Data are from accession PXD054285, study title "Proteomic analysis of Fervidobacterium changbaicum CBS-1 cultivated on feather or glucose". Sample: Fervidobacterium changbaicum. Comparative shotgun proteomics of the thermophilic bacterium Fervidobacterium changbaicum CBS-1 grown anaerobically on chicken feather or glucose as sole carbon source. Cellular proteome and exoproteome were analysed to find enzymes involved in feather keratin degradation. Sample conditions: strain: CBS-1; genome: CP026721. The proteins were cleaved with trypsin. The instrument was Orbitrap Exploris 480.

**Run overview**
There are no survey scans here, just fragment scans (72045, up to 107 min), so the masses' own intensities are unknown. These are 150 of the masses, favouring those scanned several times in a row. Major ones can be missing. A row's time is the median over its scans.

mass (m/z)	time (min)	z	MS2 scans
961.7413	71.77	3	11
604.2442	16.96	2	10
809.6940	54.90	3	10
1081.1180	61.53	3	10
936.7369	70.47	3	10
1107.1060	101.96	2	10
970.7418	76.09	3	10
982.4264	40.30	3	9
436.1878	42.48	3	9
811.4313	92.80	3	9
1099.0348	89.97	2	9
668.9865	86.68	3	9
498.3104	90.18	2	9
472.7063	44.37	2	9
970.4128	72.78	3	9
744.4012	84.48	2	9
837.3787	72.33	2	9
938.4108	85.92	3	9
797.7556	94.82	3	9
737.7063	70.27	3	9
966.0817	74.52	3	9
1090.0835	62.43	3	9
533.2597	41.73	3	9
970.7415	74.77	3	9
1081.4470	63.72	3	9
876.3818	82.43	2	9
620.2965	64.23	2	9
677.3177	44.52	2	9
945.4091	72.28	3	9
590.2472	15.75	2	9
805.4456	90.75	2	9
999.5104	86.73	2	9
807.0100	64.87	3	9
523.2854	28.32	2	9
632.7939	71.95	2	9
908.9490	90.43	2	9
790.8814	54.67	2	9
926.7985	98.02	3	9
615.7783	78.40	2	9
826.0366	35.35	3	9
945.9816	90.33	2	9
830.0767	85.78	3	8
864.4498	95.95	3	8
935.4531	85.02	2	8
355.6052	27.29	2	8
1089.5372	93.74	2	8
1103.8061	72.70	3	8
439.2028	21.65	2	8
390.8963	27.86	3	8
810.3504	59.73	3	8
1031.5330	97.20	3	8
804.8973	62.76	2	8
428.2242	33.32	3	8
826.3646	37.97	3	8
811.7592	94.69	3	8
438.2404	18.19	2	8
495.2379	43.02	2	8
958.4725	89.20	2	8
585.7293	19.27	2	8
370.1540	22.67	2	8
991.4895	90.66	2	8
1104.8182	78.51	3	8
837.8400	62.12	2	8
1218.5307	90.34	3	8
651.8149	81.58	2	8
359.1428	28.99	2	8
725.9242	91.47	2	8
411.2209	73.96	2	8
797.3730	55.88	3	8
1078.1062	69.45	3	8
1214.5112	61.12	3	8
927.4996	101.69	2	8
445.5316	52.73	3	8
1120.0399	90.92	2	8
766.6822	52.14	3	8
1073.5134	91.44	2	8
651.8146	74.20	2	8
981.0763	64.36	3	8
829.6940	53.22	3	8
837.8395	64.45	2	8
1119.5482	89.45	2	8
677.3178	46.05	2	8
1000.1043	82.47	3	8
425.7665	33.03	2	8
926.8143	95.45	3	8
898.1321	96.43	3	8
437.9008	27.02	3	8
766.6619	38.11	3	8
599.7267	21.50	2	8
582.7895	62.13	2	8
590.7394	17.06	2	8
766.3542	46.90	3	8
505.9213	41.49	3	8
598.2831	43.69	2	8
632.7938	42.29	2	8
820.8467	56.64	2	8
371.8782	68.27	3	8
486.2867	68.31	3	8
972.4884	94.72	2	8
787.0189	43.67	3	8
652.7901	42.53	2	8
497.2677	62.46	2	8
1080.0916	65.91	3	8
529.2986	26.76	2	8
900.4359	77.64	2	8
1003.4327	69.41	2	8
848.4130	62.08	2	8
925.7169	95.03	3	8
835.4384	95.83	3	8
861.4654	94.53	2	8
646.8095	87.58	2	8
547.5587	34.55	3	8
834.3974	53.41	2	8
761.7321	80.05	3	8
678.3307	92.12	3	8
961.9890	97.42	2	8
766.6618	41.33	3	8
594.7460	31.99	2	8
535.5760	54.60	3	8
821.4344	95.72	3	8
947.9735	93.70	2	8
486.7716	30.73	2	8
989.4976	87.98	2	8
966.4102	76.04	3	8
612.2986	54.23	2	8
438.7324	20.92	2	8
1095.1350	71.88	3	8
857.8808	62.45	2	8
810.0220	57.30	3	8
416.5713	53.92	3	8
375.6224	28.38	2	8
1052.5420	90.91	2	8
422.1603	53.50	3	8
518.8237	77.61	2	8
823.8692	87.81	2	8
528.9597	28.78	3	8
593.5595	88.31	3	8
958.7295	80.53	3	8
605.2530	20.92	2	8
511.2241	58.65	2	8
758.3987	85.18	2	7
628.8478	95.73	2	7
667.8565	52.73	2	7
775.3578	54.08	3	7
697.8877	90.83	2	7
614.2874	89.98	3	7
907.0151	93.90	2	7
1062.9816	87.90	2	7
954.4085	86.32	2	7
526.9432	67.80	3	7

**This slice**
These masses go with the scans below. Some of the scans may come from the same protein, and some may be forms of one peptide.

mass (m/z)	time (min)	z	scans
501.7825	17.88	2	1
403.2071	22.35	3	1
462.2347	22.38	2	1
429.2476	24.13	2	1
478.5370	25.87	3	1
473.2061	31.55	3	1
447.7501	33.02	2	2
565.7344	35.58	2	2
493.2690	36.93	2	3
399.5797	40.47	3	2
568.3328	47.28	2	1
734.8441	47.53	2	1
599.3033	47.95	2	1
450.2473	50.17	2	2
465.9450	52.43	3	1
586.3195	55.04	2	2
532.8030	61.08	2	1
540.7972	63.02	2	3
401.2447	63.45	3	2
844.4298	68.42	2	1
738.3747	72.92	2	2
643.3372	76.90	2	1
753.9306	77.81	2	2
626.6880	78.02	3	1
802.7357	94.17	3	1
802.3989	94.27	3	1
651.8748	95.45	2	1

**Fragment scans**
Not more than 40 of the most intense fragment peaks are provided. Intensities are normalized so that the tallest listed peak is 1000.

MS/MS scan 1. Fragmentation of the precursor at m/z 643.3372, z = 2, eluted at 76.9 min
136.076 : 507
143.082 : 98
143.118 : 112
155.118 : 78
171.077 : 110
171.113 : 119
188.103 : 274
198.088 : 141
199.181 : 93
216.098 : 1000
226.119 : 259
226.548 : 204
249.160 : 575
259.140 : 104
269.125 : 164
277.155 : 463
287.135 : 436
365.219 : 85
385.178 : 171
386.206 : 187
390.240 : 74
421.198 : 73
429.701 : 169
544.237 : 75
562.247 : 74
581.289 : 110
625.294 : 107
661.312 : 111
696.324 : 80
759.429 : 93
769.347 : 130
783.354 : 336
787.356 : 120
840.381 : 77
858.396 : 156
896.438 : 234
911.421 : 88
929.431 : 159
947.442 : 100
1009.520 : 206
Peaks accounted for:
365.22: y3 +FAK
581.29: y5 +TD
696.32: y6 +D
783.35: y7 +S
896.44: y8 +I
1009.52: y9 +L
277.16: b2 +LY
390.24: b3 +L
249.16: a2
136.08: immonium Y
Peptide call: LYLISDTDFAK (0.99)

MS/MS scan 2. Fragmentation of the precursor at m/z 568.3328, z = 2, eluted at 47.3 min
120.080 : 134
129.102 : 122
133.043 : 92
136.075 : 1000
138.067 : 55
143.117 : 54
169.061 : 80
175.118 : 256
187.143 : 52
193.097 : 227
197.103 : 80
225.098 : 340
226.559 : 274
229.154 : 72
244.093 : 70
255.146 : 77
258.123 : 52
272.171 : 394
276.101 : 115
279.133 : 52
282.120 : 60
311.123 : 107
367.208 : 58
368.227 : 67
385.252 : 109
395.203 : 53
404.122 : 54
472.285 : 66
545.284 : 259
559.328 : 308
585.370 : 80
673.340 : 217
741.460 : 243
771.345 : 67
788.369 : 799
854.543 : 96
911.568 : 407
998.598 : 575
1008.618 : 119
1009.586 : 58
Peaks accounted for:
175.12: y1 +R
385.25: y3 +PL
472.29: y4 +S
585.37: y5 +I
741.46: y7 +GV
854.54: y8 +L
911.57: y9 +G
998.60: y10 +S
225.10: b2 +HS
282.12: b3 +G
395.20: b4 +L
368.23: y3-NH3
197.10: a2
367.21: a4
559.33: p-H2O 2+
Peptide call: HSGLGVISPLR (0.80) / HSGLGVISPIR (0.15)
I/L variants: identical fragment masses.

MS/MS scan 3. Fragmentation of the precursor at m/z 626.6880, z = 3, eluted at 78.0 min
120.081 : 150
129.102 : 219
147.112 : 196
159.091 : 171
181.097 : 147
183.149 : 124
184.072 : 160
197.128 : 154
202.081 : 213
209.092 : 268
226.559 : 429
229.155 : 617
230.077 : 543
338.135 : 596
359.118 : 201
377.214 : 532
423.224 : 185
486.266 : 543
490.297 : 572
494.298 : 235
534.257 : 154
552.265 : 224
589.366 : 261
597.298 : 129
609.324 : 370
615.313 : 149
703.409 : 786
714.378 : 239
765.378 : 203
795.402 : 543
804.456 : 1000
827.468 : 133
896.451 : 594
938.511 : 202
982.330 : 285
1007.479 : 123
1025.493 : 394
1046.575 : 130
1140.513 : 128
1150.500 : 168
Peaks accounted for:
147.11: y1 +K
486.27: y5
615.31: y6 +E
714.38: y7 +V
827.47: y8 +I
938.51: b9
129.10: y1-H2O
597.30: b5-NH3
159.09: immonium W
Peptide call: GWKEIPIGGLIVEPGNAK (0.90)

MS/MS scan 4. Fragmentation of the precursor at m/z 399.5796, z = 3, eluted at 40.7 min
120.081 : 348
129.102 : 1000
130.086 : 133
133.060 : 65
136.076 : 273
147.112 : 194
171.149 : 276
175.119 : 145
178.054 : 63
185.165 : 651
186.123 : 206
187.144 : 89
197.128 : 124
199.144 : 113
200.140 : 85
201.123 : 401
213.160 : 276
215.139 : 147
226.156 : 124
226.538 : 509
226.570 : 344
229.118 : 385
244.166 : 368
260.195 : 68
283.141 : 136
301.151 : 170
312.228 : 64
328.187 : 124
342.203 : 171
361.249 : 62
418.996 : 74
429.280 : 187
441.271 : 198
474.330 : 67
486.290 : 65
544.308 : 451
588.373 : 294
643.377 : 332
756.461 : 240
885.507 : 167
Peaks accounted for:
147.11: y1 +K
244.17: y2 +P
429.28: y4 +GK
544.31: y5 +D
643.38: y6 +V
756.46: y7 +I
885.51: y8 +E
213.16: b2 +IV
312.23: b3 +V
441.27: b4 +E
129.10: y1-H2O
130.09: y1-NH3
226.16: y2-H2O
185.17: a2
301.15: int(DGK)
328.19: int(VVE)
342.20: int(VEI)
Peptide call: IVVEIVDGKPK (0.99)

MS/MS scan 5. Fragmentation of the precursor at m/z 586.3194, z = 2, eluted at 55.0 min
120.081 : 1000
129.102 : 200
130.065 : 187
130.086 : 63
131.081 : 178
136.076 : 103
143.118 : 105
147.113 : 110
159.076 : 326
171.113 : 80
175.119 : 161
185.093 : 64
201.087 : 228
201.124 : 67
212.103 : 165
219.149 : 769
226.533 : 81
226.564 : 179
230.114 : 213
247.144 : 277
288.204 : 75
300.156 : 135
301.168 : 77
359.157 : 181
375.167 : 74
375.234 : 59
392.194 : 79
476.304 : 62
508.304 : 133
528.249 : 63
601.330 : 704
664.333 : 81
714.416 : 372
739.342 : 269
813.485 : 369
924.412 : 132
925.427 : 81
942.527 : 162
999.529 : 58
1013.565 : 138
Peaks accounted for:
175.12: y1 +R
375.23: y3 +IS
601.33: y5 +PE
301.17: y5 2+
714.42: y6 +L
813.49: y7 +V
942.53: y8 +E
1013.57: y9 +A
159.08: b2 +SA
230.11: b3 +A
359.16: b4 +E
212.10: b3-H2O
131.08: a2
300.16: int(AEV)
Peptide call: SAAEVLPEISR (0.99)

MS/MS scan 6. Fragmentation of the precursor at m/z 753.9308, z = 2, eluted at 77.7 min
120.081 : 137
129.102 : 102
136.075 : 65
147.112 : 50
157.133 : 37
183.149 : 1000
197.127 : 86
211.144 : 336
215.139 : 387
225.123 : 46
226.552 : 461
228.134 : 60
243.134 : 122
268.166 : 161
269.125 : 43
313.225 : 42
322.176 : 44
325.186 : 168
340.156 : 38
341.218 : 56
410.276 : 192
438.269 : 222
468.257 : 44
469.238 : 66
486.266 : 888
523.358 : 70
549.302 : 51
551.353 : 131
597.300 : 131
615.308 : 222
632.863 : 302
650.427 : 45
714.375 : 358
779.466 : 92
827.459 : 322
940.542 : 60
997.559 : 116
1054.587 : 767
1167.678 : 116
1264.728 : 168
Against scan 3, the neutral mass is about 371.20 Da lighter. Shared peaks include scan 3's y1, y5, y6, y7 and y8.
Peaks accounted for:
147.11: y1 +K
486.27: y5
615.31: y6 +E
714.38: y7 +V
827.46: y8 +I
940.54: y9 +L
997.56: y10 +G
1054.59: y11 +G
1167.68: y12 +I
1264.73: y13 +P
632.86: y13 2+
243.13: b2 +EI
129.10: y1-H2O
469.24: y5-NH3
597.30: y6-H2O
225.12: b2-H2O
322.18: b3-H2O
549.30: b6-H2O
215.14: a2
183.15: int(IP-CO)
211.14: int(IP)
228.13: int(IGG)
268.17: int(PIG)
269.13: int(PGN)
325.19: int(PIGG)
341.22: int(IGGL)
438.27: int(PIGGL)
551.35: int(PIGGLI)
Peptide call: EIPIGGLIVEPGNAK (0.99)

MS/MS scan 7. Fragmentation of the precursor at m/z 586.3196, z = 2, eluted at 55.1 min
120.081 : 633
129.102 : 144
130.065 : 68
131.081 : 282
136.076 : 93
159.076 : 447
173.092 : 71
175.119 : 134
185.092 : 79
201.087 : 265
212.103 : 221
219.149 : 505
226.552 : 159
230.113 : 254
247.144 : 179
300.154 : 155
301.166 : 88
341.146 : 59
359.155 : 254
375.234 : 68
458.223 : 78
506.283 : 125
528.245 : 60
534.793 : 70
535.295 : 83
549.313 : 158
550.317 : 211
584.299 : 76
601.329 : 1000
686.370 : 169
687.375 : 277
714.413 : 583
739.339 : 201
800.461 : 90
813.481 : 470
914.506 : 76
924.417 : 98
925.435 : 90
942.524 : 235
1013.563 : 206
The same precursor as scan 5 and at about the same time. Recurring here: that scan's y1, y3, y5, y5 2+, y6, y7, y8 and y9.
Peaks accounted for:
175.12: y1 +R
375.23: y3 +IS
601.33: y5 +PE
301.17: y5 2+
714.41: y6 +L
813.48: y7 +V
942.52: y8 +E
1013.56: y9 +A
159.08: b2 +SA
230.11: b3 +A
359.16: b4 +E
458.22: b5 +V
584.30: y5-NH3
212.10: b3-H2O
341.15: b4-H2O
131.08: a2
173.09: int(AE-CO)
201.09: int(AE)
300.15: int(AEV)
Peptide call: SAAEVLPEISR (0.99)

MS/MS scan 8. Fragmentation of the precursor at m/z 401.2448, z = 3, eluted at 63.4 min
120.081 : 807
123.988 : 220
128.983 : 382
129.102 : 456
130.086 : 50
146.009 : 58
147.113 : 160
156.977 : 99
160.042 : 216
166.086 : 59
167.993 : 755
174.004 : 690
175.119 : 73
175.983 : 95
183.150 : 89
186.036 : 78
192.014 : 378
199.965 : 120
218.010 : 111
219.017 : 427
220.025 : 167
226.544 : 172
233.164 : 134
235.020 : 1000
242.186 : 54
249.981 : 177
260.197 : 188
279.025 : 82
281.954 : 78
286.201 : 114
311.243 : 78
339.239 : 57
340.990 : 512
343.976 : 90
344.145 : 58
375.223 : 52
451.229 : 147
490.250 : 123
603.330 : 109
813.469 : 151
Peaks accounted for:
147.11: y1 +K
260.20: y2 +L
375.22: y3 +D
490.25: y4 +D
603.33: y5 +L
813.47: y7 +PI
129.10: y1-H2O
130.09: y1-NH3
242.19: y2-H2O
233.16: a2
339.24: int(IKP)
344.15: int(LDD)
120.08: immonium F
Peptide call: FIKPILDDLK (0.99)

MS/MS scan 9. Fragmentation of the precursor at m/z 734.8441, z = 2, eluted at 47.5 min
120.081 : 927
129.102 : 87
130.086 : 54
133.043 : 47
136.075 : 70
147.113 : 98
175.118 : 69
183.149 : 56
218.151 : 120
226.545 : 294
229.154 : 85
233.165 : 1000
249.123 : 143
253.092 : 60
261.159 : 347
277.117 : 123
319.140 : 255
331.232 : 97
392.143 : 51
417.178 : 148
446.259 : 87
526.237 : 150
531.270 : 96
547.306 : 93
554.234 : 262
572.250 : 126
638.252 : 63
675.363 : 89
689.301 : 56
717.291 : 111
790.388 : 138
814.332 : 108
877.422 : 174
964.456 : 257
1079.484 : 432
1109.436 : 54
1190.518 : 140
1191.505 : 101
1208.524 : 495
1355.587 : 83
Peaks accounted for:
147.11: y1 +K
218.15: y2 +A
331.23: y3 +L
446.26: y4 +D
547.31: y5 +T
675.36: y6 +Q
790.39: y7 +D
877.42: y8 +S
964.46: y9 +S
1079.48: y10 +D
1208.52: y11 +E
1355.59: y12 +F
261.16: b2 +LF
129.10: y1-H2O
130.09: y1-NH3
1190.52: y11-H2O
1191.51: y11-NH3
233.17: a2
249.12: int(FE-CO)
277.12: int(FE)
392.14: int(FED)
120.08: immonium F
Peptide call: LFEDSSDQTDLAK (0.99)

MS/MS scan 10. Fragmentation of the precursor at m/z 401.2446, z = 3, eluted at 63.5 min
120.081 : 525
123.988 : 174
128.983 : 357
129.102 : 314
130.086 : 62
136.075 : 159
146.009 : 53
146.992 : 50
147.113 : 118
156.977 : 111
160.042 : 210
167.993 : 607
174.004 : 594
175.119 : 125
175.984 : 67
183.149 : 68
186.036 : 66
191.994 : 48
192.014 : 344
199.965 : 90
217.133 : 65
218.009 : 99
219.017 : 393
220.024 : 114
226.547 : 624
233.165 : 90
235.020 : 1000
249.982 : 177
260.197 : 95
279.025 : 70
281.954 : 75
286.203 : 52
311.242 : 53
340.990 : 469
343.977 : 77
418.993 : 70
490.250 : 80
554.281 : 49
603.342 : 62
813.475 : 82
Same precursor as scan 8 and at about the same time. Recurring here: scan 8's y1, y2, y4 and y7.
Peaks accounted for:
147.11: y1 +K
260.20: y2 +L
490.25: y4 +DD
813.48: y7 +PIL
129.10: y1-H2O
130.09: y1-NH3
233.17: a2
120.08: immonium F
Peptide call: FIKPILDDLK (0.90)

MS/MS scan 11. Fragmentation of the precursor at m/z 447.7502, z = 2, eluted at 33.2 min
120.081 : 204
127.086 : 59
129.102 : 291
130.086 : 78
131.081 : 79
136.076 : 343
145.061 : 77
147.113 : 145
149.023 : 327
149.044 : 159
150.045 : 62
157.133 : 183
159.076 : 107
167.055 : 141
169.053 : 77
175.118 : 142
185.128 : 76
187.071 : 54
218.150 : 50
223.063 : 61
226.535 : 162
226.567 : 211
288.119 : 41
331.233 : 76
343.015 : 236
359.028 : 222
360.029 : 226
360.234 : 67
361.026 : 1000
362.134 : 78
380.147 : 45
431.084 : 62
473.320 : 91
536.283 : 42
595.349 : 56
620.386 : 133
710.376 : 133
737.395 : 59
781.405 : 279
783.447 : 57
Peaks accounted for:
147.11: y1 +K
218.15: y2 +A
331.23: y3 +L
595.35: y5 +TY
710.38: y6 +D
781.41: y7 +A
185.13: b2 +IA
129.10: y1-H2O
130.09: y1-NH3
157.13: a2
288.12: int(ADT)
362.13: int(DTY-H2O)
380.15: int(DTY)
136.08: immonium Y
Peptide call: IADTYLAK (0.99)

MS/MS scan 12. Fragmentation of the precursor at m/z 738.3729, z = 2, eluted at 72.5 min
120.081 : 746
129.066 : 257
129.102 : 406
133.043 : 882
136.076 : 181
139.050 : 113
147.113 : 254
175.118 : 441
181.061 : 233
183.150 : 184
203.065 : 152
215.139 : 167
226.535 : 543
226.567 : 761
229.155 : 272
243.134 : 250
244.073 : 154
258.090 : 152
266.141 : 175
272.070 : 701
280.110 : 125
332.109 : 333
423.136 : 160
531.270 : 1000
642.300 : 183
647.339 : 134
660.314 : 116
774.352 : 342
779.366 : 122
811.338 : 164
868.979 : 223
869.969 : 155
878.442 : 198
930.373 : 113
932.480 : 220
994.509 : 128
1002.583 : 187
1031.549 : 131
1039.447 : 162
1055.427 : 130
Peaks accounted for:
147.11: y1 +K
647.34: y6
932.48: y8 +WV
1031.55: y9 +V
203.07: b2 +SD
332.11: b3 +E
129.10: y1-H2O
Peptide call: SDEIVWVGNISEK (0.85)

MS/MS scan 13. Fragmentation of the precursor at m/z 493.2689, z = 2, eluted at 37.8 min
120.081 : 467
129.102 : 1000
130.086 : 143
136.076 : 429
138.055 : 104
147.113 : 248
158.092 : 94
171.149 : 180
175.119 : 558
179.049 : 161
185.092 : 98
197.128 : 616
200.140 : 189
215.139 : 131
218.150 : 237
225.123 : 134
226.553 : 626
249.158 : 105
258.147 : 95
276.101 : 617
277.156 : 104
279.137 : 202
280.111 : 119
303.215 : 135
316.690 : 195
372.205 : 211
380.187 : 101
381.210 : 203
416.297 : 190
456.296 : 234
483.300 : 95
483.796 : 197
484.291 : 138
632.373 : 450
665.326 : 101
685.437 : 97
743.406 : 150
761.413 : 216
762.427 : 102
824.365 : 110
Peaks accounted for:
175.12: y1 +R
303.22: y2 +K
416.30: y3 +L
632.37: y5 +SE
316.69: y5 2+
761.41: y6 +E
381.21: y6 2+
225.12: b2 +[Gln->pyro-Glu]-QI
158.09: y1-NH3
743.41: y6-H2O
372.21: y6-H2O 2+
197.13: a2
Peptide call: [Gln->pyro-Glu]-QIESELKR (0.99)

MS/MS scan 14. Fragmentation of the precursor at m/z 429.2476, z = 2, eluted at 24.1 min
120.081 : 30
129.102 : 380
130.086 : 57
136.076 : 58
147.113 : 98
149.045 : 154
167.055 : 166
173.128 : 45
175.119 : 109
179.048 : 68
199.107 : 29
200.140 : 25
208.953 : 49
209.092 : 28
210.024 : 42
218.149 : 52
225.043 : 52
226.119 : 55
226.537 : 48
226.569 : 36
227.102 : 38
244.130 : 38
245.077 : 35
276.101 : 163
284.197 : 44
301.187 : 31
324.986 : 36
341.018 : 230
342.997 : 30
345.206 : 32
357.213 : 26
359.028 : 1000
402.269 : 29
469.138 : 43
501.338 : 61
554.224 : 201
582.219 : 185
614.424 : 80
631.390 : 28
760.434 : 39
Peaks accounted for:
147.11: y1 +K
631.39: y5
760.43: y6 +E
227.10: b2 +PE
129.10: y1-H2O
130.09: y1-NH3
209.09: b2-H2O
199.11: a2
Peptide call: PELKGWK (0.90)
Another precursor seems to contribute: DKIVALAK (2+), giving y2 218.15, b2 244.13, b3 357.21, y4 402.27, y5 501.34, y6 614.42

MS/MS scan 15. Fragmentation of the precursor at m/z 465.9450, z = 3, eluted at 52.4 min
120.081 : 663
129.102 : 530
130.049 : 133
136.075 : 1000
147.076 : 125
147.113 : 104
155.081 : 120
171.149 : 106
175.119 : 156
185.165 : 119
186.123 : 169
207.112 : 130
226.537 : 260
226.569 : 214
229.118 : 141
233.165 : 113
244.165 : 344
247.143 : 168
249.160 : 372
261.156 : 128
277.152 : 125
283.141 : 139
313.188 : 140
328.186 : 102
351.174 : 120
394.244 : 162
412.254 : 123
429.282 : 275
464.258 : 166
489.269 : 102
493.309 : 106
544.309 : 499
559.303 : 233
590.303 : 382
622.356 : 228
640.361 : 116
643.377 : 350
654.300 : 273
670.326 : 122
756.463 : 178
Against scan 4, the neutral mass is about 199.10 Da heavier. The peaks in common include that scan's y1, y2, y4, y5, y6 and y7. Shifted by that mass: that scan's b2 to 412.25 (b4 here), b4 to 640.36 (b6 here).
Peaks accounted for:
147.11: y1 +K
244.17: y2 +P
429.28: y4 +GK
544.31: y5 +D
643.38: y6 +V
756.46: y7 +I
313.19: b3 +QAI
412.25: b4 +V
640.36: b6 +VE
129.10: y1-H2O
394.24: b4-H2O
493.31: b5-H2O
622.36: b6-H2O
328.19: int(VVE)
Peptide call: QAIVVEIVDGKPK (0.99)

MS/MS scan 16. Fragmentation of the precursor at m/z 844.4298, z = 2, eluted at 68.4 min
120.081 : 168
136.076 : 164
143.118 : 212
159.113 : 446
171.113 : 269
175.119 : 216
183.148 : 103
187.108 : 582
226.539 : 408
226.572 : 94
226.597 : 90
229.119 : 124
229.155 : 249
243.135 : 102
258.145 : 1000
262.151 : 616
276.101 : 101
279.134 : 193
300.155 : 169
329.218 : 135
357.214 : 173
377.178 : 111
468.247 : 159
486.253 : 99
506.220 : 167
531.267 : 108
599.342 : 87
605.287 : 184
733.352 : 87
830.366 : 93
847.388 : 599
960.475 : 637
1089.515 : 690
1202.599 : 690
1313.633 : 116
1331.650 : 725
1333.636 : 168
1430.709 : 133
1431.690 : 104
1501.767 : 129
Peaks accounted for:
175.12: y1 +R
262.15: y2 +S
377.18: y3 +D
506.22: y4 +E
605.29: y5 +V
733.35: y6 +Q
847.39: y7 +N
960.48: y8 +I
1089.52: y9 +E
1202.60: y10 +L
1331.65: y11 +E
1430.71: y12 +V
1501.77: y13 +A
187.11: b2 +SV
258.15: b3 +A
357.21: b4 +V
486.25: b5 +E
599.34: b6 +L
830.37: y7-NH3
1313.63: y11-H2O
468.25: b5-H2O
159.11: a2
329.22: a4
143.12: int(VA-CO)
171.11: int(VA)
229.12: int(VE)
243.14: int(EL)
300.16: int(AVE)
Peptide call: SVAVELEINQVEDSR (0.99)

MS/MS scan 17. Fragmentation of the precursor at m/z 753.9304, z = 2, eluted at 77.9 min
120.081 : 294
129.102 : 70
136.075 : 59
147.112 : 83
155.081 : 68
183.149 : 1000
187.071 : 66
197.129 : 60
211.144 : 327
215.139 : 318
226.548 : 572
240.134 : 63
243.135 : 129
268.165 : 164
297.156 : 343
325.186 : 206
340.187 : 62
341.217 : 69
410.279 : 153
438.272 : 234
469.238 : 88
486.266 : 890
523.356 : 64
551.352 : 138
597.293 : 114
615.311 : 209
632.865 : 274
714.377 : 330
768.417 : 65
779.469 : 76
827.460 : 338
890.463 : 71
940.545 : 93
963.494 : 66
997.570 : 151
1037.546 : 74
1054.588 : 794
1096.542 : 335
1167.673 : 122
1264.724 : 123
Same precursor as scan 6 and at about the same time. Shared peaks include that scan's y7, y8, y9, y10, y11, y12, y13 and y13 2+.
Peaks accounted for:
147.11: y1 +K
486.27: y5
615.31: y6 +E
714.38: y7 +V
827.46: y8 +I
940.55: y9 +L
997.57: y10 +G
1054.59: y11 +G
1167.67: y12 +I
1264.72: y13 +P
632.87: y13 2+
243.14: b2 +EI
340.19: b3 +P
129.10: y1-H2O
469.24: y5-NH3
597.29: y6-H2O
215.14: a2
155.08: int(PG)
183.15: int(IP-CO)
211.14: int(IP)
268.17: int(PIG)
325.19: int(PIGG)
341.22: int(IGGL)
438.27: int(PIGGL)
551.35: int(PIGGLI)
Peptide call: EIPIGGLIVEPGNAK (0.99)

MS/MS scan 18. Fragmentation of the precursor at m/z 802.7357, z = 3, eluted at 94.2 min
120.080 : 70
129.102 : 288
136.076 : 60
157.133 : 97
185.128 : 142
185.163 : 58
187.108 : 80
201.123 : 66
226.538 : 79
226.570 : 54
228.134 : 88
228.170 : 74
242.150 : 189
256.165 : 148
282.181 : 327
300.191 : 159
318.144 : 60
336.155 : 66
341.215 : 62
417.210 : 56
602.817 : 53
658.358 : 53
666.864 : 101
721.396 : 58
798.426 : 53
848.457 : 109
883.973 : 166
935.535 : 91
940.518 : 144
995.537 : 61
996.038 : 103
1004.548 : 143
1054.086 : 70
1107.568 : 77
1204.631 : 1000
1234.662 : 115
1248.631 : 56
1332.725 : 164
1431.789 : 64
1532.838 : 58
Peaks accounted for:
798.43: y6
120.08: immonium F
Peptide call: SAELLESIMNKDEFPFLEHR picked at isotope +1 (0.60) / MSLQFSNGSRHVC[Carbamidomethyl]LRSGAGSVR (0.05)
Another sequence also explains some of the peaks.

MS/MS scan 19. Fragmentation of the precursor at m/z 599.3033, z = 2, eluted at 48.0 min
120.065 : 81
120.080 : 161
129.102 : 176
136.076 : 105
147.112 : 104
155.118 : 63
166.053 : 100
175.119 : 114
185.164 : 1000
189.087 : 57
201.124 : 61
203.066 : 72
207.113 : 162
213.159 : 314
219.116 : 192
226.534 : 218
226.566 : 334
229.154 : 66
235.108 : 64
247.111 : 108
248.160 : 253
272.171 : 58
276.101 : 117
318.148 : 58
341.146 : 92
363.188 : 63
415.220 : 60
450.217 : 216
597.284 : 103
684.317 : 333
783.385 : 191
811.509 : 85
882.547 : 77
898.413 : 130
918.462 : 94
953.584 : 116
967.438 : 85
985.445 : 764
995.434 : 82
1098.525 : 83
Peaks accounted for:
147.11: y1 +K
248.16: y2 +T
363.19: y3 +D
450.22: y4 +S
597.28: y5 +F
684.32: y6 +S
783.39: y7 +V
898.41: y8 +D
985.45: y9 +S
1098.53: y10 +L
213.16: b2 +VL
415.22: b4 +SD
129.10: y1-H2O
967.44: y9-H2O
185.16: a2
201.12: int(LS)
203.07: int(SD)
207.11: int(SF-CO)
235.11: int(SF)
120.08: immonium F
Peptide call: VLSDVSFSDTK (0.99)

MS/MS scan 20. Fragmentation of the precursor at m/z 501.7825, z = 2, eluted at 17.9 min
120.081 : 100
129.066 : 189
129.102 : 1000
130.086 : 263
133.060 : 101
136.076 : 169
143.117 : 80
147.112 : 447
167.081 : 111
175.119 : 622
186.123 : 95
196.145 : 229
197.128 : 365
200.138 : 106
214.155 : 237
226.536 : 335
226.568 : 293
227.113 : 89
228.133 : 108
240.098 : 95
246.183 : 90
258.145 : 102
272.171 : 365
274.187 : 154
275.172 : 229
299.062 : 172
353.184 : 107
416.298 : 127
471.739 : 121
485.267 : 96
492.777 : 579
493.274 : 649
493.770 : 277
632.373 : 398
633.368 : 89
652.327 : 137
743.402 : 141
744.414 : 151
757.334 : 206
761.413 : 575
Against scan 13, the neutral mass is about 17.03 Da heavier. The peaks in common include scan 13's y1, y3, y5 and y6.
Peaks accounted for:
175.12: y1 +R
416.30: y3 +LK
632.37: y5 +SE
761.41: y6 +E
743.40: y6-H2O
353.18: b3-H2O
214.16: a2
492.78: p-H2O 2+
493.27: p-NH3 2+
Peptide call: QIESELKR (0.98)

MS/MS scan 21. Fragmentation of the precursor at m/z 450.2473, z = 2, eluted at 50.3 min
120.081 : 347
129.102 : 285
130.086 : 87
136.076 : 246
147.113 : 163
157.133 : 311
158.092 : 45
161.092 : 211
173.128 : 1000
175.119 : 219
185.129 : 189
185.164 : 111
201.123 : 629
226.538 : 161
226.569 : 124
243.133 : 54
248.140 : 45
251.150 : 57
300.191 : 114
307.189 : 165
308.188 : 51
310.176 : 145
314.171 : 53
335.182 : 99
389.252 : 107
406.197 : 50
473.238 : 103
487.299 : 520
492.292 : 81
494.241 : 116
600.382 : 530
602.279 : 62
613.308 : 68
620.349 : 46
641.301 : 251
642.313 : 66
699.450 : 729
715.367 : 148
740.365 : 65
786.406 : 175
Peaks accounted for:
147.11: y1 +K
310.18: y2 +Y
473.24: y3 +Y
602.28: y4 +E
715.37: y5 +L
786.41: y6 +A
185.13: b2 +LA
129.10: y1-H2O
130.09: y1-NH3
157.13: a2
314.17: int(ALE)
406.20: int(LEY)
136.08: immonium Y
Peptide call: LALEYYK (0.98)

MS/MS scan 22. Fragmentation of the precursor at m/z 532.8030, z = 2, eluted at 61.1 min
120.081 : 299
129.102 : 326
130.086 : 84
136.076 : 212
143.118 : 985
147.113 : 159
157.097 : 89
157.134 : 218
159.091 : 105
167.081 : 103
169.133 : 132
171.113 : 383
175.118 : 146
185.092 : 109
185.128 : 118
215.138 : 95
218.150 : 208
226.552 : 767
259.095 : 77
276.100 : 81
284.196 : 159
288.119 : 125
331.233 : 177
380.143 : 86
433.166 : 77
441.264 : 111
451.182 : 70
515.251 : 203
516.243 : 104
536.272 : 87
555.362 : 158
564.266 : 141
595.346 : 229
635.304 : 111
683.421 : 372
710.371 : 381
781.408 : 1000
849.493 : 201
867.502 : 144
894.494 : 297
Against scan 11, the neutral mass is about 170.11 Da heavier. Shared peaks include scan 11's y1, y2, y3, y5, y6 and y7.
Peaks accounted for:
147.11: y1 +K
218.15: y2 +A
331.23: y3 +L
595.35: y5 +TY
710.37: y6 +D
781.41: y7 +A
894.49: y8 +I
171.11: b2 +GL
284.20: b3 +I
129.10: y1-H2O
130.09: y1-NH3
143.12: a2
157.13: int(IA-CO)
185.13: int(IA)
288.12: int(ADT)
380.14: int(DTY)
451.18: int(ADTY)
136.08: immonium Y
Peptide call: GLIADTYLAK (0.99)

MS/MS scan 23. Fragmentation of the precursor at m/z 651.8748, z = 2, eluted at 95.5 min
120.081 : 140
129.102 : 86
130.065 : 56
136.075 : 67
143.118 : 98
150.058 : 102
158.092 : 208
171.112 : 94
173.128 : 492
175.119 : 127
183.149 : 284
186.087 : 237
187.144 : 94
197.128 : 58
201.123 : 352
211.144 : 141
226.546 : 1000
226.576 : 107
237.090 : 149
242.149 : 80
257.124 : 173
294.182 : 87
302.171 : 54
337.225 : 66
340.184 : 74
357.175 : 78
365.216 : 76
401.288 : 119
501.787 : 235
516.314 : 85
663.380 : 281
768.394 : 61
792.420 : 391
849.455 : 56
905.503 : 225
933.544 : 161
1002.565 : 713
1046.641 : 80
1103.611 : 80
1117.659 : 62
Peaks accounted for:
294.18: y2 +FK
933.54: y9
1117.66: y11 +AL
186.09: b2 +NA
257.12: b3 +A
129.10: y1-H2O
158.09: a2
120.08: immonium F
Peptide call: NAALGDIALGIFK (0.75)

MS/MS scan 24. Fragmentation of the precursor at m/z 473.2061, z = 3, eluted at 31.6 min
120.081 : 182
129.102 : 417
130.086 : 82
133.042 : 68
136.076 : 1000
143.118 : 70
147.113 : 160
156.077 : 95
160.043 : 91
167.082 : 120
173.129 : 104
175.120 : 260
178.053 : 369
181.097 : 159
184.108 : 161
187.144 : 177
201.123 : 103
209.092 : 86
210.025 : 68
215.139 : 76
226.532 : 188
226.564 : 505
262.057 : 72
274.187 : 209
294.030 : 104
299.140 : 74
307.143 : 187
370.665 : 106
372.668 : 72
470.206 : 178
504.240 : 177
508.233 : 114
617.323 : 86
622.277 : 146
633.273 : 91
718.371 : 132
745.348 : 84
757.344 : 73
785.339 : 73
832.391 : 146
Peaks accounted for:
147.11: y1 +K
307.14: y2 +C[Carbamidomethyl]
470.21: y3 +Y
633.27: y4 +Y
508.23: b4
622.28: b5 +N
785.34: b6 +Y
129.10: y1-H2O
130.09: y1-NH3
757.34: a6
133.04: immonium C(cam)
136.08: immonium Y
Peptide call: MRGYNYYYC[Carbamidomethyl]K (0.98)

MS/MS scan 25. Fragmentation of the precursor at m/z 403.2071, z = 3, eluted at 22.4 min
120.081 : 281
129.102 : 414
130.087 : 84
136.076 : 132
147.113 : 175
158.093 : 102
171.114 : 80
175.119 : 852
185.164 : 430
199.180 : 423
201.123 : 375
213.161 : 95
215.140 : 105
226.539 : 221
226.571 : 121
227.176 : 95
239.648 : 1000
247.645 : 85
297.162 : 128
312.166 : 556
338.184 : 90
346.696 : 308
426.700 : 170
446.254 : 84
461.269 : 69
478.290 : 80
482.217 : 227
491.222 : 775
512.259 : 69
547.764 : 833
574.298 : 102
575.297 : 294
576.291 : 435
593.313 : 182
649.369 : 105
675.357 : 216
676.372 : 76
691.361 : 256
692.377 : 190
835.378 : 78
Peaks accounted for:
175.12: y1 +R
338.18: y2 +Y
247.65: y3 2+ +R
312.17: y4 2+ +E
426.70: y6 2+ +ND
491.22: y7 2+ +E
547.76: y8 2+ +L
227.18: b2 +LL
158.09: y1-NH3
482.22: y7-H2O 2+
199.18: a2
136.08: immonium Y
Peptide call: LLENDERYR (0.99)

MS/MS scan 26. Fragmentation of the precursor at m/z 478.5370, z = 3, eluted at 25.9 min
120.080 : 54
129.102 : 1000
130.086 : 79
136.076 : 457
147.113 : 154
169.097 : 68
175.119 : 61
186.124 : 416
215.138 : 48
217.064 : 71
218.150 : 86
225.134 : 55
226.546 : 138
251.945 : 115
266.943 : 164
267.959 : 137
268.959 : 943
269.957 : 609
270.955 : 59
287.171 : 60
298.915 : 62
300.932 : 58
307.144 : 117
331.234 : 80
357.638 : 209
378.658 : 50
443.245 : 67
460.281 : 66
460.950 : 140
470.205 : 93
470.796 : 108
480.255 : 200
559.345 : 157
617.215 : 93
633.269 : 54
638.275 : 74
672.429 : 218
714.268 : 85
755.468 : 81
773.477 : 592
Compared with scan 24, the neutral mass is about 15.99 Da heavier. Recurring here: that scan's y1, y2, y3 and y4. Moved by the same mass: scan 24's b5 to 638.28.
Peaks accounted for:
147.11: y1 +K
307.14: y2 +C[Carbamidomethyl]
470.21: y3 +Y
633.27: y4 +Y
638.28: b5
129.10: y1-H2O
130.09: y1-NH3
136.08: immonium Y
Peptide call: M[Oxidation]RGYNYYYC[Carbamidomethyl]K (0.90)

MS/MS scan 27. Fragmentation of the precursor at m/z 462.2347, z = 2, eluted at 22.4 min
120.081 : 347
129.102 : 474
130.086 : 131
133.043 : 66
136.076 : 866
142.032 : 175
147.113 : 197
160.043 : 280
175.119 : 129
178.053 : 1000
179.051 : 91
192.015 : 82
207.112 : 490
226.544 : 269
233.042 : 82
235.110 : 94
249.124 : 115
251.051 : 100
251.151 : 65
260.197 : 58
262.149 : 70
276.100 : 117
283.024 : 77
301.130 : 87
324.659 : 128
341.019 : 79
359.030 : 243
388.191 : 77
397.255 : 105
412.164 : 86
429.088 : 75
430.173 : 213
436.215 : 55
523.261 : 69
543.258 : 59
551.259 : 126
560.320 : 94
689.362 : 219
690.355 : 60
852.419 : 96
Peaks accounted for:
147.11: y1 +K
260.20: y2 +L
397.26: y3 +H
560.32: y4 +Y
689.36: y5 +E
852.42: y6 +Y
235.11: b2 +AY
129.10: y1-H2O
130.09: y1-NH3
207.11: a2
412.16: int(EYH-H2O)
430.17: int(EYH)
543.26: int(EYHL)
136.08: immonium Y
Peptide call: AYEYHLK (0.99)

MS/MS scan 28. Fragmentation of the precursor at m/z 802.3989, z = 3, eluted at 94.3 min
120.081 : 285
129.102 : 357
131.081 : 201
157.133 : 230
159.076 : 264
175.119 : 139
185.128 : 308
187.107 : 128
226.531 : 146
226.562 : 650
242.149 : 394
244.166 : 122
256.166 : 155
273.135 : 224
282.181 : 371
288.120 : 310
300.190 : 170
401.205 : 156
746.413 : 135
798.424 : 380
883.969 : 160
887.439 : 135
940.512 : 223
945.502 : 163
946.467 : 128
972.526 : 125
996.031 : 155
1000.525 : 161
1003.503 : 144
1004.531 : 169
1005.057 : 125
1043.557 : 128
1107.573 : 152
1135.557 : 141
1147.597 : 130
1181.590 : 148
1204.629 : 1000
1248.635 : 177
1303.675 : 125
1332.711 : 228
Peaks accounted for:
175.12: y1 +R
798.42: y6
945.50: y7 +F
946.47: y15 2+
159.08: b2 +SA
288.12: b3 +E
401.21: b4 +L
131.08: a2
120.08: immonium F
Peptide call: SAELLESIMNKDEFPFLEHR (0.90)

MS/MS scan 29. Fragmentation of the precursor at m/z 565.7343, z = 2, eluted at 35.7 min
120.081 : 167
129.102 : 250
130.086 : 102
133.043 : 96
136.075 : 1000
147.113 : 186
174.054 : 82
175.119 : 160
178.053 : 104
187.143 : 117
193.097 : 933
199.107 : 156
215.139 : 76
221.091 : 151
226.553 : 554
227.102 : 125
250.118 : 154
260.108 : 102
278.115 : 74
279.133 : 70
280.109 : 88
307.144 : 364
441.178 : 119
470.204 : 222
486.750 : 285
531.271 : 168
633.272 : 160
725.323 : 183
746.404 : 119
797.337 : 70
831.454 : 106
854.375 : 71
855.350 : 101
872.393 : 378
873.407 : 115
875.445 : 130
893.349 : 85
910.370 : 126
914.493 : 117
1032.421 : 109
Compared with scan 24, this peptide measures about 287.14 Da lighter. The peaks in common include scan 24's y1, y2, y3 and y4. Shifted by that mass: that scan's b4 to 221.09 (b2 here).
Peaks accounted for:
147.11: y1 +K
307.14: y2 +C[Carbamidomethyl]
470.20: y3 +Y
633.27: y4 +Y
910.37: y6 +NY
221.09: b2 +GY
129.10: y1-H2O
130.09: y1-NH3
893.35: y6-NH3
193.10: a2
250.12: int(YN-CO)
278.12: int(YN)
441.18: int(YNY)
133.04: immonium C(cam)
136.08: immonium Y
Peptide call: GYNYYYC[Carbamidomethyl]K (0.99)

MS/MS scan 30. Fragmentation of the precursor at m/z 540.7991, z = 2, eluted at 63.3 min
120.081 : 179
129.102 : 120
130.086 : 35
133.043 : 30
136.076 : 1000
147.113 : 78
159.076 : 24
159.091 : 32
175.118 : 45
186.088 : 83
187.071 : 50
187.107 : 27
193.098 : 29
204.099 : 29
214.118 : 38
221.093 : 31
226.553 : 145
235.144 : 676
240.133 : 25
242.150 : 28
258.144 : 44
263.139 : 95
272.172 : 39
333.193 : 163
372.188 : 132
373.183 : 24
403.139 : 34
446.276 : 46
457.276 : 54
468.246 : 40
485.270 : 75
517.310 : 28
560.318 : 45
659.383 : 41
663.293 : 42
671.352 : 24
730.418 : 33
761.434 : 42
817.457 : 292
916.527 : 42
Peaks accounted for:
147.11: y1 +K
333.19: y2 +W
446.28: y3 +I
560.32: y4 +N
659.38: y5 +V
730.42: y6 +A
817.46: y7 +S
916.53: y8 +V
263.14: b2 +YV
129.10: y1-H2O
130.09: y1-NH3
235.14: a2
159.08: int(SA)
187.11: int(VS)
214.12: int(VN)
240.13: int(VSA-H2O)
258.14: int(VSA)
372.19: int(SAVN)
136.08: immonium Y
159.09: immonium W
Peptide call: YVSAVNIWK picked at isotope +1 (0.99)

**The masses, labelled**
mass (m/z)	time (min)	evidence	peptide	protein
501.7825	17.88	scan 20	QIESELKR	Glycosyltransferase family 2 protein (A0ABX5QT46)
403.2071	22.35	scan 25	LLENDERYR	Glycosyltransferase family 2 protein (A0ABX5QT46)
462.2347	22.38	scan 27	AYEYHLK	Glycosyltransferase family 2 protein (A0ABX5QT46)
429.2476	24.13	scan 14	PELKGWK	4Fe-4S dicluster domain-containing protein (A0ABX5QQZ7)
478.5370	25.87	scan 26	M[Oxidation]RGYNYYYC[Carbamidomethyl]K	4Fe-4S dicluster domain-containing protein (A0ABX5QQZ7)
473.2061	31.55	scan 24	MRGYNYYYC[Carbamidomethyl]K	4Fe-4S dicluster domain-containing protein (A0ABX5QQZ7)
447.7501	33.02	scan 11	IADTYLAK	Glycosyltransferase family 2 protein (A0ABX5QT46)
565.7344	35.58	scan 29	GYNYYYC[Carbamidomethyl]K	4Fe-4S dicluster domain-containing protein (A0ABX5QQZ7)
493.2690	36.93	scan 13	[Gln->pyro-Glu]-QIESELKR	Glycosyltransferase family 2 protein (A0ABX5QT46)
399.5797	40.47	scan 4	IVVEIVDGKPK	4Fe-4S dicluster domain-containing protein (A0ABX5QQZ7)
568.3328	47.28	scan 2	HSGLGVISPLR (I or L uncertain)	Glycosyltransferase family 2 protein (A0ABX5QT46)
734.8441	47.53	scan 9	LFEDSSDQTDLAK	Glycosyltransferase family 2 protein (A0ABX5QT46)
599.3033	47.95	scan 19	VLSDVSFSDTK	Glycosyltransferase family 2 protein (A0ABX5QT46)
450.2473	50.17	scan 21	LALEYYK	Glycosyltransferase family 2 protein (A0ABX5QT46)
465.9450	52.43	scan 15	QAIVVEIVDGKPK	4Fe-4S dicluster domain-containing protein (A0ABX5QQZ7)
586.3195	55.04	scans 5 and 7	SAAEVLPEISR	Glycosyltransferase family 2 protein (A0ABX5QT46)
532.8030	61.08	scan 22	GLIADTYLAK	Glycosyltransferase family 2 protein (A0ABX5QT46)
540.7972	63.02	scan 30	YVSAVNIWK picked at isotope +1	Glycosyltransferase family 2 protein (A0ABX5QT46)
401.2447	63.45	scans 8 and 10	FIKPILDDLK	Glycosyltransferase family 2 protein (A0ABX5QT46)
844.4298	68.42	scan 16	SVAVELEINQVEDSR	Glycosyltransferase family 2 protein (A0ABX5QT46)
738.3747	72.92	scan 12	SDEIVWVGNISEK	Glycosyltransferase family 2 protein (A0ABX5QT46)
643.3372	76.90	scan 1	LYLISDTDFAK	Glycosyltransferase family 2 protein (A0ABX5QT46)
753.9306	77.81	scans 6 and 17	EIPIGGLIVEPGNAK	4Fe-4S dicluster domain-containing protein (A0ABX5QQZ7)
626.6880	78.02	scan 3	GWKEIPIGGLIVEPGNAK	4Fe-4S dicluster domain-containing protein (A0ABX5QQZ7)
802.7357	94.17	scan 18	SAELLESIMNKDEFPFLEHR picked at isotope +1 (uncertain)	Glycosyltransferase family 2 protein (A0ABX5QT46), if the peptide is right
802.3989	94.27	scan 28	SAELLESIMNKDEFPFLEHR	Glycosyltransferase family 2 protein (A0ABX5QT46)
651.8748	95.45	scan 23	NAALGDIALGIFK (uncertain)	Glycosyltransferase family 2 protein (A0ABX5QT46), if the peptide is right

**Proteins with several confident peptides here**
- Scans 1, 2, 5, 7, 8, 9, 10, 11, 12, 13, 16, 19, 20, 21, 22, 25, 27, 28 and 30: 16 peptides of Glycosyltransferase family 2 protein (CBS1_06790, A0ABX5QT46). These scans cover residues 510-519, 524-551, 591-610, 616-635, 639-658, 689-712, 757-776, 781-795 and 849-856 of its 878 residues. Scans 18 and 23 may belong here too.
- Scans 3, 4, 6, 14, 15, 17, 24, 26 and 29: 7 peptides of 4Fe-4S dicluster domain-containing protein (CBS1_03520, A0ABX5QQZ7). These scans cover residues 2-23 and 55-77 of its 116 residues.